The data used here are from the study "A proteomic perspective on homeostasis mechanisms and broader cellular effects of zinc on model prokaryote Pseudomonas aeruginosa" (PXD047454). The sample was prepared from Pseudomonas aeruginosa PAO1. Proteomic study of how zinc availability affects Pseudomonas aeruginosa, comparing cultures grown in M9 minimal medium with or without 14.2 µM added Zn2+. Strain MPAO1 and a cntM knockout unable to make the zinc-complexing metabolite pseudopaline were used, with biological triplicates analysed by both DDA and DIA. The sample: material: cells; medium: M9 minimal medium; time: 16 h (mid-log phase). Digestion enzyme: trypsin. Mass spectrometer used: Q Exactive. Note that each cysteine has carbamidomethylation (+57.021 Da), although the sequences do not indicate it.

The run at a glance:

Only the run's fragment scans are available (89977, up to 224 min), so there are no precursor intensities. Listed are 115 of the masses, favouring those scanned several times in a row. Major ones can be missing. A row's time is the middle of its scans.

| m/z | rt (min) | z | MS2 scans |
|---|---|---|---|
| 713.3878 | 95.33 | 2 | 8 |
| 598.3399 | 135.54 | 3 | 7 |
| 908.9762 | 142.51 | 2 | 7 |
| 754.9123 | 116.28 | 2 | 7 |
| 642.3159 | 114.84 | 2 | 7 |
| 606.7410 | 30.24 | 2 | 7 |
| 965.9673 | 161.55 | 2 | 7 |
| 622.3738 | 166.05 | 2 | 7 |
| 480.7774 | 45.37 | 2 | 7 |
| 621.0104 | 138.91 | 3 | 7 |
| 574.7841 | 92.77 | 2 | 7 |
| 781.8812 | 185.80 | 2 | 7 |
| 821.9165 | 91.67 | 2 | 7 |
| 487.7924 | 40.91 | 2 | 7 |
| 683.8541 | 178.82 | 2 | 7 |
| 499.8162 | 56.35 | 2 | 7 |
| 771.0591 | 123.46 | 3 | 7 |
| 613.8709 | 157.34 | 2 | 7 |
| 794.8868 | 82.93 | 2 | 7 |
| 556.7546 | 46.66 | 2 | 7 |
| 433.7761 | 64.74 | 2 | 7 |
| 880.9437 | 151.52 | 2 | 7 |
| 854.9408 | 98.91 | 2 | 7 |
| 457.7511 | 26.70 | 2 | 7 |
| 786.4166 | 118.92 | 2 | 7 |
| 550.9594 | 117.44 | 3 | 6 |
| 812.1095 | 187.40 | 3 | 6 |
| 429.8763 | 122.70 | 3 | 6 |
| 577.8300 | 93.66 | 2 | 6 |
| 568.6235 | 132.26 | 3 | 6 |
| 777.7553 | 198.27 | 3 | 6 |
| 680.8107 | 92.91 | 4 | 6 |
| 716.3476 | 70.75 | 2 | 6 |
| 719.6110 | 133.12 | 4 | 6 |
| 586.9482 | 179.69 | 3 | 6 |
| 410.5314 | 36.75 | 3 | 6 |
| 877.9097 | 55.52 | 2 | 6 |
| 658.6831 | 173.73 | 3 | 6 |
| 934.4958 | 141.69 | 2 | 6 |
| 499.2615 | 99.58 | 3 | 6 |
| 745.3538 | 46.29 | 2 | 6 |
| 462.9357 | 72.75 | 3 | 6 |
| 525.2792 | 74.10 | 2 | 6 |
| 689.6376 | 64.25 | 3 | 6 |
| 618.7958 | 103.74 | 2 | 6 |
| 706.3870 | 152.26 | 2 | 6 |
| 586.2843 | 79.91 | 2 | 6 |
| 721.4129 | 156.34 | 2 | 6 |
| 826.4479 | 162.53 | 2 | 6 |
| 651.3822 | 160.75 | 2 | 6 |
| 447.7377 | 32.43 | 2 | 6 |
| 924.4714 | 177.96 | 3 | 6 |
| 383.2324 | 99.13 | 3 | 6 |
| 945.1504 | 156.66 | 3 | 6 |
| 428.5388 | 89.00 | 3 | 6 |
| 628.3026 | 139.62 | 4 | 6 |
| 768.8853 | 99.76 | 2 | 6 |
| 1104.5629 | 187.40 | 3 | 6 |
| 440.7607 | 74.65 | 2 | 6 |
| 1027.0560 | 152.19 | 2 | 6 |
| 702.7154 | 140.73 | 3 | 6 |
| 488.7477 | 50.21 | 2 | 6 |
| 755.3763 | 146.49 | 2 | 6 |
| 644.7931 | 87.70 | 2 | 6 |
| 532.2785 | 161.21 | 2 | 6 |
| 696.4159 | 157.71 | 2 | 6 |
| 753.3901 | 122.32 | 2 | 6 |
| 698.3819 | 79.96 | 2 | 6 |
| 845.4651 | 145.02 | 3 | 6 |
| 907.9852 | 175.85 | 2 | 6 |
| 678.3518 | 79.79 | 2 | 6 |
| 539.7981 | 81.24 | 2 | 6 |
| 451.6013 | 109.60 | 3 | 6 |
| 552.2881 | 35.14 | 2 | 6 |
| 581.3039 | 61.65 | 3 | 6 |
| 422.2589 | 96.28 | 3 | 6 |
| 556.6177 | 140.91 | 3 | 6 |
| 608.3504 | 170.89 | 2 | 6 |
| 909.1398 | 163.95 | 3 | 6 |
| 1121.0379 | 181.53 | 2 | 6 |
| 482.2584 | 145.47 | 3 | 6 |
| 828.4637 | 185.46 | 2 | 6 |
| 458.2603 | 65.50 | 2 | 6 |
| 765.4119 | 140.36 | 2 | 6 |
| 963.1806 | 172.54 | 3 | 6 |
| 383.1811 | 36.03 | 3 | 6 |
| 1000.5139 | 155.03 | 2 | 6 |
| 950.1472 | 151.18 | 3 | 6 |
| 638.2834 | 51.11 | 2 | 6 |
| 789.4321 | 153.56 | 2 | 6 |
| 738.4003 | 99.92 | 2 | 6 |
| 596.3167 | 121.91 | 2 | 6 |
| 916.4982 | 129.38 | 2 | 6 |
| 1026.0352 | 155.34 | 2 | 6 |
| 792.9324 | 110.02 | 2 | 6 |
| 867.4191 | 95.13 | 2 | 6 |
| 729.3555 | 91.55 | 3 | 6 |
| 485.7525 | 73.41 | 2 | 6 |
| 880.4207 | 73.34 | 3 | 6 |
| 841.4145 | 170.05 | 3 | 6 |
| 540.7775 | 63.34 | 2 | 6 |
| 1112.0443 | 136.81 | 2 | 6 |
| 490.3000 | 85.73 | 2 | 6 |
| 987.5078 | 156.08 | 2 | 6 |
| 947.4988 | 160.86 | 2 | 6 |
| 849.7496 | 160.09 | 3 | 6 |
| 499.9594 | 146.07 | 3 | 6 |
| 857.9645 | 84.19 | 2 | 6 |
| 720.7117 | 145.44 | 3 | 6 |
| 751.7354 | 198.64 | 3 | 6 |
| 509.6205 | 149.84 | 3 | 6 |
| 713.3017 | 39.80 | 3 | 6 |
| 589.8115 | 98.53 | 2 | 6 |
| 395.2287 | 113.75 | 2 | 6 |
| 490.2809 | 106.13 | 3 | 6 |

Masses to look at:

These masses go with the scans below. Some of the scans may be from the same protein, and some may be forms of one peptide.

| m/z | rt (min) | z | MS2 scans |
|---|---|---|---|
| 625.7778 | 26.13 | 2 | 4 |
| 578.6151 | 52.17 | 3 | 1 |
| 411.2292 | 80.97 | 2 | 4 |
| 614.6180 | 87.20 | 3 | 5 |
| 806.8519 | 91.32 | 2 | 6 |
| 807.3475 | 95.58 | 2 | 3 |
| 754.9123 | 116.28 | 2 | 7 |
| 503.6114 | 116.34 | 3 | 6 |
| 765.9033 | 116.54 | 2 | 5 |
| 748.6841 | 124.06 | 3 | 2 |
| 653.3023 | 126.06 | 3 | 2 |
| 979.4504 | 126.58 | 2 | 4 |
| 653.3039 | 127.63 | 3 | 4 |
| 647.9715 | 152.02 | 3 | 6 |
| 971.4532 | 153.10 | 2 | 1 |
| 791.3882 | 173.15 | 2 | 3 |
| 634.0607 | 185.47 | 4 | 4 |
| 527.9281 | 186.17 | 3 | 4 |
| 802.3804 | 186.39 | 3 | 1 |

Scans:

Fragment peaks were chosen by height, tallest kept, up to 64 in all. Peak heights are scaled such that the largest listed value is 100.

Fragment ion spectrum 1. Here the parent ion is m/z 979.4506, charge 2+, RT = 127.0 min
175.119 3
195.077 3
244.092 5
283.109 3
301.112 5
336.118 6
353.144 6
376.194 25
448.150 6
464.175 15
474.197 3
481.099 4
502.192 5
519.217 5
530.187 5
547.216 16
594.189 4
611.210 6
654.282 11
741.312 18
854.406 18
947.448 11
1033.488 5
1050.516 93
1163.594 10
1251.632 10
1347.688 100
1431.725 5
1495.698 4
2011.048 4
Sequence: YGDQM[Oxidation]PSLPVLSYDNSR (confidence 0.99)
From: Probable outer membrane protein (PA2760, Q9I083)
What each peak is: 175.119 [y1] | 244.092 [int. DQ] | 301.112 [int. GDQ] | 336.118 [b3] | 376.194 [y3] | 448.150 [int. GDQM[Oxidation]] | 464.175 [b4] | 474.197 [y4-NH3] | 547.216 [b5-CH4SO] | 594.189 [b5-NH3] | 611.210 [b5] | 654.282 [y5] | 741.312 [y6] | 854.406 [y7] | 947.448 [p-CH4SO(2+)] | 1033.488 [y9-NH3] | 1050.516 [y9] | 1163.594 [y10] | 1347.688 [y12]

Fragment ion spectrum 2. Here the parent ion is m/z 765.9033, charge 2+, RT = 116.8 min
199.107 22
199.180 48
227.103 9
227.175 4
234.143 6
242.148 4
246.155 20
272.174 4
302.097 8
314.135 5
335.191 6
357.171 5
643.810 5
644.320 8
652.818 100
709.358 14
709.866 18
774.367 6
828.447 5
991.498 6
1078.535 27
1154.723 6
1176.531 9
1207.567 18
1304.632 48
Sequence: no reliable match

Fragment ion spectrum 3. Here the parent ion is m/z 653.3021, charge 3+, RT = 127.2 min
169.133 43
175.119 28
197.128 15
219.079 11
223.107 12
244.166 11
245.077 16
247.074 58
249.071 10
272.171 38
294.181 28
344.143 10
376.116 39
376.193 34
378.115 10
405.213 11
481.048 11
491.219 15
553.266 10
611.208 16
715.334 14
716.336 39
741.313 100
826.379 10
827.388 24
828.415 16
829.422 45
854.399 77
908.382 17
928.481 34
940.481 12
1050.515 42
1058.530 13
The same neutral mass as scan 1, at another charge and at about the same time. Shared peaks include that scan's b5, y1, y3, y6, y7 and y9.
Sequence: YGDQM[Oxidation]PSLPVLSYDNSR (confidence 0.90)
From: Probable outer membrane protein (PA2760, Q9I083)
What each peak is: 175.119 [y1] | 376.193 [y3] | 491.219 [y4] | 611.208 [b5] | 741.313 [y6] | 854.399 [y7] | 908.382 [b8] | 1050.515 [y9]

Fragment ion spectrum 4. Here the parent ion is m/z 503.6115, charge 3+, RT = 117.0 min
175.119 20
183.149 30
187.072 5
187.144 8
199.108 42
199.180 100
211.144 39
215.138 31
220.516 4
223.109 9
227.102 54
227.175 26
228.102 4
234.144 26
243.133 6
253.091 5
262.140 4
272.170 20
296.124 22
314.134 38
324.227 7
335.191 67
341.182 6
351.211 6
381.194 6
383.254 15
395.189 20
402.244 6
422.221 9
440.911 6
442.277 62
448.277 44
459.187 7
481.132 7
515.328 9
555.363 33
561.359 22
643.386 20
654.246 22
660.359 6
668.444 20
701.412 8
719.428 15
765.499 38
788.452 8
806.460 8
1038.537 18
Sequence: LLPESYSGTLITSK (confidence 0.99)
From: Probable outer membrane protein (PA2760, Q9I083)
What each peak is: 199.180 [a2] | 227.175 [b2] | 234.144 [y2] | 296.124 [int. PES-H2O] | 314.134 [int. PES] | 324.227 [b3] | 335.191 [y3] | 351.211 [y7-H2O(2+)] | 448.277 [y4] | 561.359 [y5] | 701.412 [y7-H2O] | 719.428 [y7] | 788.452 [y8-H2O] | 806.460 [y8] | 1038.537 [y10-H2O]

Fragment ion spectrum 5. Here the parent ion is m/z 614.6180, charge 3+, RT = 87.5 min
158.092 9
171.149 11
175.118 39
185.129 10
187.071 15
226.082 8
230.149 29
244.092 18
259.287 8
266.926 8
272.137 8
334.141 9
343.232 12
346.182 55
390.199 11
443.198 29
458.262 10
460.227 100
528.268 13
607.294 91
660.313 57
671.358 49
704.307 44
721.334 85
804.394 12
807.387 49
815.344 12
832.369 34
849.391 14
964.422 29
Sequence: TKLDSDFADQNFNGNR (confidence 0.99)
From: Probable outer membrane protein (PA2760, Q9I083)
What each peak is: 158.092 [y1-NH3] | 175.118 [y1] | 187.071 [int. AD] | 230.149 [b2] | 244.092 [int. DQ] | 272.137 [y2-NH3] | 334.141 [int. DFA] | 343.232 [b3] | 346.182 [y3] | 443.198 [y4-NH3] | 458.262 [b4] | 460.227 [y4] | 528.268 [b5-NH3] | 607.294 [y5] | 660.313 [b6] | 704.307 [y6-NH3] | 721.334 [y6] | 807.387 [b7] | 832.369 [y7-NH3] | 849.391 [y7] | 964.422 [y8]

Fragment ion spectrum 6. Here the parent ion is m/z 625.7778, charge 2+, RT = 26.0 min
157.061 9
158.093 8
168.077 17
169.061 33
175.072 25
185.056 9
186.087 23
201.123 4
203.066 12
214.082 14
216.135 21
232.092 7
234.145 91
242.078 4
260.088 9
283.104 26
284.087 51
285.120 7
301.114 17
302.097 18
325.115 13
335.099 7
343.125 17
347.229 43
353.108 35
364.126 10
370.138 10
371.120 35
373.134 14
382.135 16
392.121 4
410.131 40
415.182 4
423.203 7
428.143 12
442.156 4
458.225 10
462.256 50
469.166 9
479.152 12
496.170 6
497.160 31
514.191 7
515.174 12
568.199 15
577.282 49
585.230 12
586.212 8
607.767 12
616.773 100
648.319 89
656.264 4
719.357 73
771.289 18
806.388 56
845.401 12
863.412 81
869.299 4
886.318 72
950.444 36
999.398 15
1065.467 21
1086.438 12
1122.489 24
Sequence: QGDSGSAADDLSK (confidence 0.99)
From: Probable outer membrane protein (PA2760, Q9I083)
What each peak is: 158.093 [a2] | 168.077 [b2-H2O] | 169.061 [b2-NH3] | 175.072 [int. DS-CO] | 185.056 [int. DS-H2O] | 186.087 [b2] | 201.123 [int. LS] | 203.066 [int. DS] | 214.082 [int. SGS-H2O] | 216.135 [y2-H2O] | 232.092 [int. SGS] | 234.145 [y2] | 242.078 [int. GDS-H2O] | 260.088 [int. GDS] | 283.104 [b3-H2O] | 284.087 [b3-NH3] | 301.114 [b3] | 302.097 [int. ADD] | 347.229 [y3] | 370.138 [b4-H2O] | 371.120 [b4-NH3] | 373.134 [int. AADD] | 415.182 [int. ADDL] | 423.203 [y9-H2O(2+)] | 428.143 [b5-NH3] | 462.256 [y4] | 514.191 [b6-H2O] | 515.174 [b6-NH3] | 577.282 [y5] | 585.230 [b7-H2O] | 586.212 [b7-NH3] | 616.773 [p-H2O(2+)] | 648.319 [y6] | 656.264 [b8-H2O] | 719.357 [y7] | 771.289 [b9-H2O] | 806.388 [y8] | 845.401 [y9-H2O] | 863.412 [y9] | 886.318 [b10-H2O] | 950.444 [y10] | 999.398 [b11-H2O] | 1065.467 [y11] | 1086.438 [b12-H2O] | 1122.489 [y12]

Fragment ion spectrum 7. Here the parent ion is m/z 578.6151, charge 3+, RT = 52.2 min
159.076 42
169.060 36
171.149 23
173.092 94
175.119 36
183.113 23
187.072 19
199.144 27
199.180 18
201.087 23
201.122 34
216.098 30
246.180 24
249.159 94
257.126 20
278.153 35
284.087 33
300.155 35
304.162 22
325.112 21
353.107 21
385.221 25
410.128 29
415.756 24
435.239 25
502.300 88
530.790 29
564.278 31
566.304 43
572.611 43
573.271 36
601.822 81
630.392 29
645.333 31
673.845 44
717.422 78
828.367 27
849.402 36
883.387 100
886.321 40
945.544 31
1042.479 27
Sequence: QGDSGSAADDLSKGGAAVK (confidence 0.99)
From: Probable outer membrane protein (PA2760, Q9I083)
What each peak is: 159.076 [int. SA] | 169.060 [b2-NH3] | 183.113 [int. LS-H2O] | 187.072 [int. AD] | 201.122 [int. LS] | 216.098 [int. GSA] | 246.180 [y2] | 257.126 [int. GGAA] | 284.087 [b3-NH3] | 415.756 [y9(2+)] | 502.300 [y6] | 530.790 [y11(2+)] | 566.304 [y12(2+)] | 572.611 [p-H2O(3+)] | 601.822 [y13(2+)] | 630.392 [y7] | 645.333 [y14(2+)] | 673.845 [y15(2+)] | 717.422 [y8] | 886.321 [b10-H2O] | 945.544 [y10]

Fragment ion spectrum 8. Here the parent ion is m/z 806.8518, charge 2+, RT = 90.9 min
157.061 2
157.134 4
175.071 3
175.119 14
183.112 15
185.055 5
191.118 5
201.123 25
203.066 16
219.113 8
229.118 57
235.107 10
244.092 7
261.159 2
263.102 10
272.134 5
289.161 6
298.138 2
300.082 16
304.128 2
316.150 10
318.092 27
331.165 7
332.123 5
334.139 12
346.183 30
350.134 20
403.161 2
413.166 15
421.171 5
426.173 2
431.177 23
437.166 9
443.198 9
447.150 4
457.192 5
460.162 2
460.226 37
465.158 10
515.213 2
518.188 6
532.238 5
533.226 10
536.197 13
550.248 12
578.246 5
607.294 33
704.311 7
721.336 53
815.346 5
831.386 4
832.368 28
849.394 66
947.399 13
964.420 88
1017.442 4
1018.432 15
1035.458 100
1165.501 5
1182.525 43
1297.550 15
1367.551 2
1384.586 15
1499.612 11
Relative to scan 5, this peptide measures about 229.14 Da lighter. Recurring here: scan 5's y1, y3, y4, y5, y6, y7 and y8. Shifted by that mass: scan 5's b4 to 229.118 (b2 here), b6 to 431.177 (b4 here), b7 to 578.246 (b5 here).
Sequence: LDSDFADQNFNGNR (confidence 0.99)
From: Probable outer membrane protein (PA2760, Q9I083)
What each peak is: 175.071 [int. DS-CO] | 175.119 [y1] | 185.055 [int. DS-H2O] | 191.118 [int. FA-CO] | 201.123 [a2] | 203.066 [int. DS] | 219.113 [int. FA] | 229.118 [b2] | 235.107 [int. DF-CO] | 244.092 [int. DQ] | 263.102 [int. DF] | 272.134 [y2-NH3] | 289.161 [y2] | 298.138 [b3-H2O] | 300.082 [int. DSD-H2O] | 316.150 [b3] | 318.092 [int. DSD] | 332.123 [int. SDF-H2O] | 334.139 [int. DFA] | 346.183 [y3] | 350.134 [int. SDF] | 413.166 [b4-H2O] | 421.171 [int. SDFA] | 431.177 [b4] | 443.198 [y4-NH3] | 460.226 [y4] | 465.158 [int. DSDF] | 550.248 [a5] | 578.246 [b5] | 607.294 [y5] | 704.311 [y6-NH3] | 721.336 [y6] | 832.368 [y7-NH3] | 849.394 [y7] | 947.399 [y8-NH3] | 964.420 [y8] | 1017.442 [y9-H2O] | 1018.432 [y9-NH3] | 1035.458 [y9] | 1165.501 [y10-NH3] | 1182.525 [y10] | 1297.550 [y11] | 1367.551 [y12-NH3] | 1384.586 [y12] | 1499.612 [y13]

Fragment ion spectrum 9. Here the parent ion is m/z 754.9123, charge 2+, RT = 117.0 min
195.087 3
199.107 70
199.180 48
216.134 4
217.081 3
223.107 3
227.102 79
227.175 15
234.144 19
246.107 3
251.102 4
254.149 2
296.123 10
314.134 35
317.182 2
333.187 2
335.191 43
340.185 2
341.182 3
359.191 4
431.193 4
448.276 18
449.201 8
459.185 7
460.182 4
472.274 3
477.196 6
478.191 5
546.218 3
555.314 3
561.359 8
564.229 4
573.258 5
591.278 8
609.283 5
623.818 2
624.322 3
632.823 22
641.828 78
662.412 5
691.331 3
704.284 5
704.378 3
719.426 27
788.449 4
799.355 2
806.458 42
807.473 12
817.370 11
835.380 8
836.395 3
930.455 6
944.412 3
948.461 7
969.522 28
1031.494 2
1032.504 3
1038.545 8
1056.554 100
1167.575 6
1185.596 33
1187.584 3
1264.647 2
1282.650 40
Same neutral mass as scan 4, at another charge and at about the same time. The peaks in common include scan 4's b2, y2, y3, y4, y5, y7 and y8.
Sequence: LLPESYSGTLITSK (confidence 0.99)
From: Probable outer membrane protein (PA2760, Q9I083)
What each peak is: 199.107 [int. PE-CO] | 199.180 [a2] | 216.134 [y2-H2O] | 217.081 [int. ES] | 223.107 [int. SY-CO] | 227.102 [int. PE] | 227.175 [b2] | 234.144 [y2] | 246.107 [int. SGT] | 251.102 [int. SY] | 296.123 [int. PES-H2O] | 314.134 [int. PES] | 317.182 [y3-H2O] | 335.191 [y3] | 340.185 [int. LPE] | 359.191 [int. SGTL] | 448.276 [y4] | 477.196 [int. PESY] | 561.359 [y5] | 564.229 [int. PESYS] | 632.823 [y12-H2O(2+)] | 641.828 [y12(2+)] | 662.412 [y6] | 719.426 [y7] | 788.449 [y8-H2O] | 806.458 [y8] | 930.455 [b9-H2O] | 948.461 [b9] | 969.522 [y9] | 1038.545 [y10-H2O] | 1056.554 [y10] | 1167.575 [y11-H2O] | 1185.596 [y11] | 1264.647 [y12-H2O] | 1282.650 [y12]

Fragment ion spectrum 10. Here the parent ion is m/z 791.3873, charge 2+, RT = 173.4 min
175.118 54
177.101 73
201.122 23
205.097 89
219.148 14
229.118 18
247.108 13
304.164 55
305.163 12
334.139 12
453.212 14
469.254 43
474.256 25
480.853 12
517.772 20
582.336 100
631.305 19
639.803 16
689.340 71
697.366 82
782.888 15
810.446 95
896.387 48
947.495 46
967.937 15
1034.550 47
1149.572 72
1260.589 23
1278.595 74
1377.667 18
Sequence: GFVEDSHLDLFFR (confidence 0.99)
From: Probable outer membrane protein (PA2760, Q9I083)
What each peak is: 175.118 [y1] | 177.101 [a2] | 201.122 [int. VE-CO] | 205.097 [b2] | 229.118 [int. VE] | 304.164 [b3] | 305.163 [y2-NH3] | 469.254 [y3] | 474.256 [y7(2+)] | 517.772 [y8(2+)] | 582.336 [y4] | 639.803 [y10(2+)] | 689.340 [y11(2+)] | 697.366 [y5] | 810.446 [y6] | 947.495 [y7] | 1034.550 [y8] | 1149.572 [y9] | 1260.589 [b11] | 1278.595 [y10] | 1377.667 [y11]

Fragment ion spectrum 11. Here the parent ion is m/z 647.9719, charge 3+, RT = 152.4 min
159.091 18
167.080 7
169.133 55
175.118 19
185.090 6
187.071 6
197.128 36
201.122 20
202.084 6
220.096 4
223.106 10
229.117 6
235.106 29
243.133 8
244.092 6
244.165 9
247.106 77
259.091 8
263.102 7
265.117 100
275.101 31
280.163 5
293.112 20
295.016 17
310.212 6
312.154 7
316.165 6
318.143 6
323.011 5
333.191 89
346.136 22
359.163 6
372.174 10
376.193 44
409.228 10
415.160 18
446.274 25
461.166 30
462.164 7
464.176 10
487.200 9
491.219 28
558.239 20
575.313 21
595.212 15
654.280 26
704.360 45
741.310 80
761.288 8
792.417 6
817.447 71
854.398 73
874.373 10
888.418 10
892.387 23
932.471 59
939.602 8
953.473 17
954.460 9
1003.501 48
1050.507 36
Compared with scan 3, this peptide measures about 15.99 Da lighter. Shared peaks include scan 3's y1, y3, y4, y6, y7 and y9. Shifted by that mass: scan 3's b5 to 595.212, b8 to 892.387.
Sequence: YGDQMPSLPVLSYDNSR (confidence 0.99)
From: Probable outer membrane protein (PA2760, Q9I083)
What each peak is: 175.118 [y1] | 310.212 [int. LPV] | 359.163 [y3-NH3] | 376.193 [y3] | 464.176 [b4] | 491.219 [y4] | 595.212 [b5] | 654.280 [y5] | 741.310 [y6] | 761.288 [b7-H2O] | 854.398 [y7] | 874.373 [b8-H2O] | 892.387 [b8] | 953.473 [y8] | 1050.507 [y9]
Another precursor seems to contribute: EYADLEEIWK/2 at m/z 648.31, with 293.112 [b2] | 333.191 [y2] | 446.274 [y3] | 575.313 [y4] | 704.360 [y5] | 817.447 [y6] | 932.471 [y7] | 1003.501 [y8]

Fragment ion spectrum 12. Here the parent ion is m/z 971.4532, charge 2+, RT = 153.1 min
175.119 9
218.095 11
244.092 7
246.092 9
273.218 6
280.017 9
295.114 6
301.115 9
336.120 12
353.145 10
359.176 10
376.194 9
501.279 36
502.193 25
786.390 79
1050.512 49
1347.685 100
The same neutral mass as scan 11, in a different charge state. Shared peaks include that scan's y1, y3 and y9.
Sequence: YGDQMPSLPVLSYDNSR (confidence 0.90)
From: Probable outer membrane protein (PA2760, Q9I083)
What each peak is: 175.119 [y1] | 244.092 [int. DQ] | 301.115 [int. GDQ] | 336.120 [b3] | 376.194 [y3] | 1050.512 [y9] | 1347.685 [y12]

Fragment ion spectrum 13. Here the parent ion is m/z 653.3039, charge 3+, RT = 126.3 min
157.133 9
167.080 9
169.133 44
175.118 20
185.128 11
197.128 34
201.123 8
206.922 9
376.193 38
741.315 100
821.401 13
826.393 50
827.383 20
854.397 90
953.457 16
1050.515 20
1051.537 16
Same neutral mass as scan 1, at another charge. The peaks in common include that scan's y1, y3, y6, y7 and y9.
Sequence: YGDQM[Oxidation]PSLPVLSYDNSR (confidence 0.90)
From: Probable outer membrane protein (PA2760, Q9I083)
What each peak is: 169.133 [int. PV-CO] | 175.118 [y1] | 197.128 [int. PV] | 201.123 [int. SL] | 376.193 [y3] | 741.315 [y6] | 854.397 [y7] | 953.457 [y8] | 1050.515 [y9]

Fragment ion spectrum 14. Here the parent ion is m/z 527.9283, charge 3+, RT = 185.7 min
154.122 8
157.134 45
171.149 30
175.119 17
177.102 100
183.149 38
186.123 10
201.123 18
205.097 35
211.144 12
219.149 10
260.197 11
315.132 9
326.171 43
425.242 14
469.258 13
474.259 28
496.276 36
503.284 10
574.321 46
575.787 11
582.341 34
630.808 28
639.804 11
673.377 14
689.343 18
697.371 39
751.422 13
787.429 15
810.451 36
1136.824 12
The same neutral mass as scan 10, at another charge, but 12 min later. Shared peaks include scan 10's y1, y3, y4, y5, y6, y7(2+), y10(2+) and y11(2+).
Sequence: GFVEDSHLDLFFR (confidence 0.99)
From: Probable outer membrane protein (PA2760, Q9I083)
What each peak is: 175.119 [y1] | 177.102 [a2] | 205.097 [b2] | 469.258 [y3] | 474.259 [y7(2+)] | 582.341 [y4] | 639.804 [y10(2+)] | 689.343 [y11(2+)] | 697.371 [y5] | 810.451 [y6]

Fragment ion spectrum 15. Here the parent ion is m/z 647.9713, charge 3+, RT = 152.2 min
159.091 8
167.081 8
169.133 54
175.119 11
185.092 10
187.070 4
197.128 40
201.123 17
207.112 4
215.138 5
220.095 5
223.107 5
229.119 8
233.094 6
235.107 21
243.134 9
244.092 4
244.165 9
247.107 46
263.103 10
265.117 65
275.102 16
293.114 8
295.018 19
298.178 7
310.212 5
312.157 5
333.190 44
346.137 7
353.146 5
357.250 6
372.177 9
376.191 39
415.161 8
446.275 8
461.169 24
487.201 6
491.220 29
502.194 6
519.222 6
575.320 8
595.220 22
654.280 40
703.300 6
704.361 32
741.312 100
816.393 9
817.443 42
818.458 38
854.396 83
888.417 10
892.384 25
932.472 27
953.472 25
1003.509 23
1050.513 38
Same neutral mass as scan 12, in a different charge state. Shared peaks include scan 12's y1, y3 and y9.
Sequence: YGDQMPSLPVLSYDNSR (confidence 0.99)
From: Probable outer membrane protein (PA2760, Q9I083)
What each peak is: 175.119 [y1] | 310.212 [int. LPV] | 376.191 [y3] | 491.220 [y4] | 595.220 [b5] | 654.280 [y5] | 741.312 [y6] | 854.396 [y7] | 892.384 [b8] | 953.472 [y8] | 1050.513 [y9]

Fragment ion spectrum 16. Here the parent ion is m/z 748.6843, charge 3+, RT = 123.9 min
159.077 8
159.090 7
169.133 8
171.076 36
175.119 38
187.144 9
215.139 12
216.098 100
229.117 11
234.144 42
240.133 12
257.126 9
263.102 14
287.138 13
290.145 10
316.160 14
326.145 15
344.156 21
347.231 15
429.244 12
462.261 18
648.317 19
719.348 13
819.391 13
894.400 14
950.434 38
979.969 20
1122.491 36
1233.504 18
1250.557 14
Relative to scan 6, the neutral mass is about 993.49 Da heavier. Shared peaks include that scan's y2, y3, y4, y6, y10 and y12.
Sequence: SGAAGIDFFKQGDSGSAADDLSK (confidence 0.99)
From: Probable outer membrane protein (PA2760, Q9I083)
What each peak is: 159.077 [int. SA] | 216.098 [b3] | 229.117 [int. ID] | 234.144 [y2] | 257.126 [int. GAAG] | 263.102 [int. DF] | 287.138 [b4] | 316.160 [a5] | 326.145 [b5-H2O] | 344.156 [b5] | 347.231 [y3] | 462.261 [y4] | 648.317 [y6] | 719.348 [b8] | 894.400 [y17(2+)] | 950.434 [y10] | 1122.491 [y12] | 1233.504 [y13-NH3] | 1250.557 [y13]

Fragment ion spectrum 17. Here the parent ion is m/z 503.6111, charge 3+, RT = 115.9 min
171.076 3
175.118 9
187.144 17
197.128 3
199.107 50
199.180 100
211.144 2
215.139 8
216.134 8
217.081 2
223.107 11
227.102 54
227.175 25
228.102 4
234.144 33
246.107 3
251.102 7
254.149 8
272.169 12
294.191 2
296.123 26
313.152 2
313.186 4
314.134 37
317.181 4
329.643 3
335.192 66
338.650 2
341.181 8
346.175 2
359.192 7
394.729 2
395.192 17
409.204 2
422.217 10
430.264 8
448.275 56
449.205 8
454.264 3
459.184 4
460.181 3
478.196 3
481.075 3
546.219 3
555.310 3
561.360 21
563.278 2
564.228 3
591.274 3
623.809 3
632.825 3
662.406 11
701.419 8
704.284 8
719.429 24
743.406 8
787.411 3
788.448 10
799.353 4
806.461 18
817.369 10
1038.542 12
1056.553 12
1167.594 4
Same precursor as scan 4. The peaks in common include scan 4's b2, y2, y3, y4, y5, y7 and y8.
Sequence: LLPESYSGTLITSK (confidence 0.99)
From: Probable outer membrane protein (PA2760, Q9I083)
What each peak is: 187.144 [int. TL-CO] | 197.128 [int. TL-H2O] | 199.107 [int. PE-CO] | 199.180 [a2] | 211.144 [int. LP] | 215.139 [int. TL] | 216.134 [y2-H2O] | 217.081 [int. ES] | 223.107 [int. SY-CO] | 227.102 [int. PE] | 227.175 [b2] | 228.102 [int. PE M+1] | 234.144 [y2] | 246.107 [int. SGT] | 251.102 [int. SY] | 296.123 [int. PES-H2O] | 314.134 [int. PES] | 317.181 [y3-H2O] | 335.192 [y3] | 359.192 [int. SGTL] | 394.729 [y8-H2O(2+)] | 430.264 [y4-H2O] | 448.275 [y4] | 561.360 [y5] | 564.228 [int. PESYS] | 632.825 [y12-H2O(2+)] | 662.406 [y6] | 701.419 [y7-H2O] | 719.429 [y7] | 788.448 [y8-H2O] | 806.461 [y8] | 1038.542 [y10-H2O] | 1056.553 [y10] | 1167.594 [y11-H2O]

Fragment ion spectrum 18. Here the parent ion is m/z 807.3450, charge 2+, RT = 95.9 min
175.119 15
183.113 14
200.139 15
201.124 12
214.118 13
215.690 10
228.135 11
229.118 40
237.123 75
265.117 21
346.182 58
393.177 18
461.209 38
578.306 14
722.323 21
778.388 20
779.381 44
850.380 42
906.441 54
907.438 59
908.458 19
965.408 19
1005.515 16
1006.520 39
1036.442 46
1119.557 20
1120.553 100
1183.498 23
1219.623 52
Relative to scan 8, the neutral mass is about 0.99 Da heavier. Recurring here: that scan's b2, y1 and y3. Moved by the same mass: scan 8's y4 to 461.209, y6 to 722.323, y7 to 850.380, y8 to 965.408, y9 to 1036.442.
Sequence: LDSDFADQNFN[Deamidated]GNR (confidence 0.98)
From: Probable outer membrane protein (PA2760, Q9I083)
What each peak is: 175.119 [y1] | 201.124 [a2] | 229.118 [b2] | 346.182 [y3] | 461.209 [y4] | 722.323 [y6] | 850.380 [y7] | 965.408 [y8] | 1036.442 [y9]

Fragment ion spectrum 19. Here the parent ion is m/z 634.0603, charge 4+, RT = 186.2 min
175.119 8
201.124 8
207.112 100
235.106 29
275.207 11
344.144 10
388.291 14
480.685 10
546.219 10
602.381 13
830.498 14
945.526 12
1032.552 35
Sequence: YAFTDHFNASLYASDVEDVLKK (confidence 0.90)
From: Probable outer membrane protein (PA2760, Q9I083)
What each peak is: 201.124 [int. SL] | 207.112 [a2] | 235.106 [b2] | 275.207 [y2] | 344.144 [int. DVE] | 388.291 [y3] | 602.381 [y5] | 830.498 [y7] | 945.526 [y8] | 1032.552 [y9]

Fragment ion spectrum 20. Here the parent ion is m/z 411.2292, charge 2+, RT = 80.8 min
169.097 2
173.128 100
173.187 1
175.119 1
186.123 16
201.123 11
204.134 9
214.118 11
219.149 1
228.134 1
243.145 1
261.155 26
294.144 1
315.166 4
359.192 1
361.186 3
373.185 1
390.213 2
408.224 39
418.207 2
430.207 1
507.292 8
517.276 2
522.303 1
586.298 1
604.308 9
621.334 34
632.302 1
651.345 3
Sequence: SINVFGGK (confidence 0.99)
From: Probable outer membrane protein (PA2760, Q9I083)
What each peak is: 173.128 [a2] | 186.123 [y2-H2O] | 201.123 [b2] | 204.134 [y2] | 214.118 [int. NV] | 228.134 [int. IN] | 243.145 [y3-H2O] | 261.155 [y3] | 315.166 [b3] | 361.186 [int. NVF] | 390.213 [y4-H2O] | 408.224 [y4] | 418.207 [int. NVFG] | 507.292 [y5] | 604.308 [y6-NH3] | 621.334 [y6]

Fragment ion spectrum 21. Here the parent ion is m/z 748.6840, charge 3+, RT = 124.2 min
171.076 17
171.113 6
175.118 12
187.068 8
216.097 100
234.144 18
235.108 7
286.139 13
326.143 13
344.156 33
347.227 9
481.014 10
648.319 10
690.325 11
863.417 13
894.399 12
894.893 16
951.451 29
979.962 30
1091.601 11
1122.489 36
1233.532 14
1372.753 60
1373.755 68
The same precursor as scan 16 and at about the same time. The peaks in common include that scan's b3, b5, y2, y3, y6, y12 and y17(2+).
Sequence: SGAAGIDFFKQGDSGSAADDLSK (confidence 0.90)
From: Probable outer membrane protein (PA2760, Q9I083)
What each peak is: 171.113 [int. GI] | 216.097 [b3] | 234.144 [y2] | 286.139 [int. GID] | 326.143 [b5-H2O] | 344.156 [b5] | 347.227 [y3] | 648.319 [y6] | 863.417 [y9] | 894.399 [y17(2+)] | 1122.489 [y12] | 1233.532 [y13-NH3]

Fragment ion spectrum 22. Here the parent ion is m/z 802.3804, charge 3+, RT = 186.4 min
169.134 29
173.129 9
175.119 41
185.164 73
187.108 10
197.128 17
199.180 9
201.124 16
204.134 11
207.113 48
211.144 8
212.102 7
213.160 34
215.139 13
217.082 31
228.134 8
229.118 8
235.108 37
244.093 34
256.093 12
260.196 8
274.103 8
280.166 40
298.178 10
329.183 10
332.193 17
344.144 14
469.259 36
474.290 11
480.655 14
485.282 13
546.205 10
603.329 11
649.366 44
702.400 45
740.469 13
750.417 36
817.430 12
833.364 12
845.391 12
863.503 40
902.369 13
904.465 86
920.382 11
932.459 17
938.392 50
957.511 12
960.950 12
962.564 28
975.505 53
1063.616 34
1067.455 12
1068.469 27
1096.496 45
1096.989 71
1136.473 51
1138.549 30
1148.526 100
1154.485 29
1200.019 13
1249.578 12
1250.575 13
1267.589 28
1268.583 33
Against scan 19, the neutral mass is about 128.09 Da lighter. The peaks in common include scan 19's b2. Shifted by that mass: that scan's y3 to 260.196 (y2 here), y5 to 474.290 (y4 here), y7 to 702.400 (y6 here), y8 to 817.430 (y7 here), y9 to 904.465 (y8 here).
Sequence: YAFTDHFNASLYASDVEDVLK (confidence 0.99)
From: Probable outer membrane protein (PA2760, Q9I083)
What each peak is: 207.113 [a2] | 235.108 [b2] | 256.093 [int. ASD-H2O] | 260.196 [y2] | 274.103 [int. ASD] | 344.144 [int. DVE] | 474.290 [y4] | 603.329 [y5] | 702.400 [y6] | 817.430 [y7] | 904.465 [y8] | 975.505 [y9] | 1067.455 [b9] | 1136.473 [b10-H2O] | 1138.549 [y10] | 1154.485 [b10] | 1249.578 [b11-H2O] | 1250.575 [b11-H2O M+1] | 1267.589 [b11] | 1268.583 [b11 M+1]
Another precursor seems to contribute: SEVANDNHAPIPVTVLTGFLGAGK/3 at m/z 803.09, with 204.134 [y2] | 217.082 [b2] | 332.193 [y4] | 649.366 [y7] | 750.417 [y8] | 938.392 [b9] | 962.564 [y10] | 1063.616 [y11] | 1148.526 [b11]

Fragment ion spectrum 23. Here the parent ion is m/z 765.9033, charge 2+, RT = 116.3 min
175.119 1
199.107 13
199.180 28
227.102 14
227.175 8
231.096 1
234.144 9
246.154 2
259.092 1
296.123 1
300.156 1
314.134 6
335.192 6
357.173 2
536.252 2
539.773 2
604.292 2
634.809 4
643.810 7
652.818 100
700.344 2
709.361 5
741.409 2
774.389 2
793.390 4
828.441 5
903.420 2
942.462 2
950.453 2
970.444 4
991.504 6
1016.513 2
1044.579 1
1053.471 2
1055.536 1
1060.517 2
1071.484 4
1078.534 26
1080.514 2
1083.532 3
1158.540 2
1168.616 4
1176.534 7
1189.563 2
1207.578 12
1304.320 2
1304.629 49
Sequence: unknown

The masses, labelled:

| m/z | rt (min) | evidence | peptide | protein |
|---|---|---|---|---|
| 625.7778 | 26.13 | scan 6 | QGDSGSAADDLSK | Probable outer membrane protein (Q9I083) |
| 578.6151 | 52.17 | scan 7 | QGDSGSAADDLSKGGAAVK | Probable outer membrane protein (Q9I083) |
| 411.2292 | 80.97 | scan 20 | SINVFGGK | Probable outer membrane protein (Q9I083) |
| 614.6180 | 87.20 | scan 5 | TKLDSDFADQNFNGNR | Probable outer membrane protein (Q9I083) |
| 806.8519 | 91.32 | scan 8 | LDSDFADQNFNGNR | Probable outer membrane protein (Q9I083) |
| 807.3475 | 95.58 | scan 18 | LDSDFADQNFN[Deamidated]GNR | Probable outer membrane protein (Q9I083) |
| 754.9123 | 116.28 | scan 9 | LLPESYSGTLITSK | Probable outer membrane protein (Q9I083) |
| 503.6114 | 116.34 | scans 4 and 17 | LLPESYSGTLITSK | Probable outer membrane protein (Q9I083) |
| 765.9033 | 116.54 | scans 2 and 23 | unknown | - |
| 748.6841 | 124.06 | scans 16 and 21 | SGAAGIDFFKQGDSGSAADDLSK | Probable outer membrane protein (Q9I083) |
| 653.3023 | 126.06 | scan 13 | YGDQM[Oxidation]PSLPVLSYDNSR | Probable outer membrane protein (Q9I083) |
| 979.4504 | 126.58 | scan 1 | YGDQM[Oxidation]PSLPVLSYDNSR | Probable outer membrane protein (Q9I083) |
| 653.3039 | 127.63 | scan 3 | YGDQM[Oxidation]PSLPVLSYDNSR | Probable outer membrane protein (Q9I083) |
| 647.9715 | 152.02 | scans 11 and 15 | YGDQMPSLPVLSYDNSR | Probable outer membrane protein (Q9I083) |
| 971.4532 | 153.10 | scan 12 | YGDQMPSLPVLSYDNSR | Probable outer membrane protein (Q9I083) |
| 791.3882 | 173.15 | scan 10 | GFVEDSHLDLFFR | Probable outer membrane protein (Q9I083) |
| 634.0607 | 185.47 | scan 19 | YAFTDHFNASLYASDVEDVLKK | Probable outer membrane protein (Q9I083) |
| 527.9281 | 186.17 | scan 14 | GFVEDSHLDLFFR | Probable outer membrane protein (Q9I083) |
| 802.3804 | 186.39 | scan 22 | YAFTDHFNASLYASDVEDVLK | Probable outer membrane protein (Q9I083) |

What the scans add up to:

- Scans 1, 3, 4, 5, 6, 7, 8, 9, 10, 11, 12, 13, 14, 15, 16, 17, 18, 19, 20, 21 and 22: 11 peptides of Probable outer membrane protein (PA2760, Q9I083). These scans cover residues 29-41, 97-125, 135-165, 195-224 and 250-265 of its 425 residues.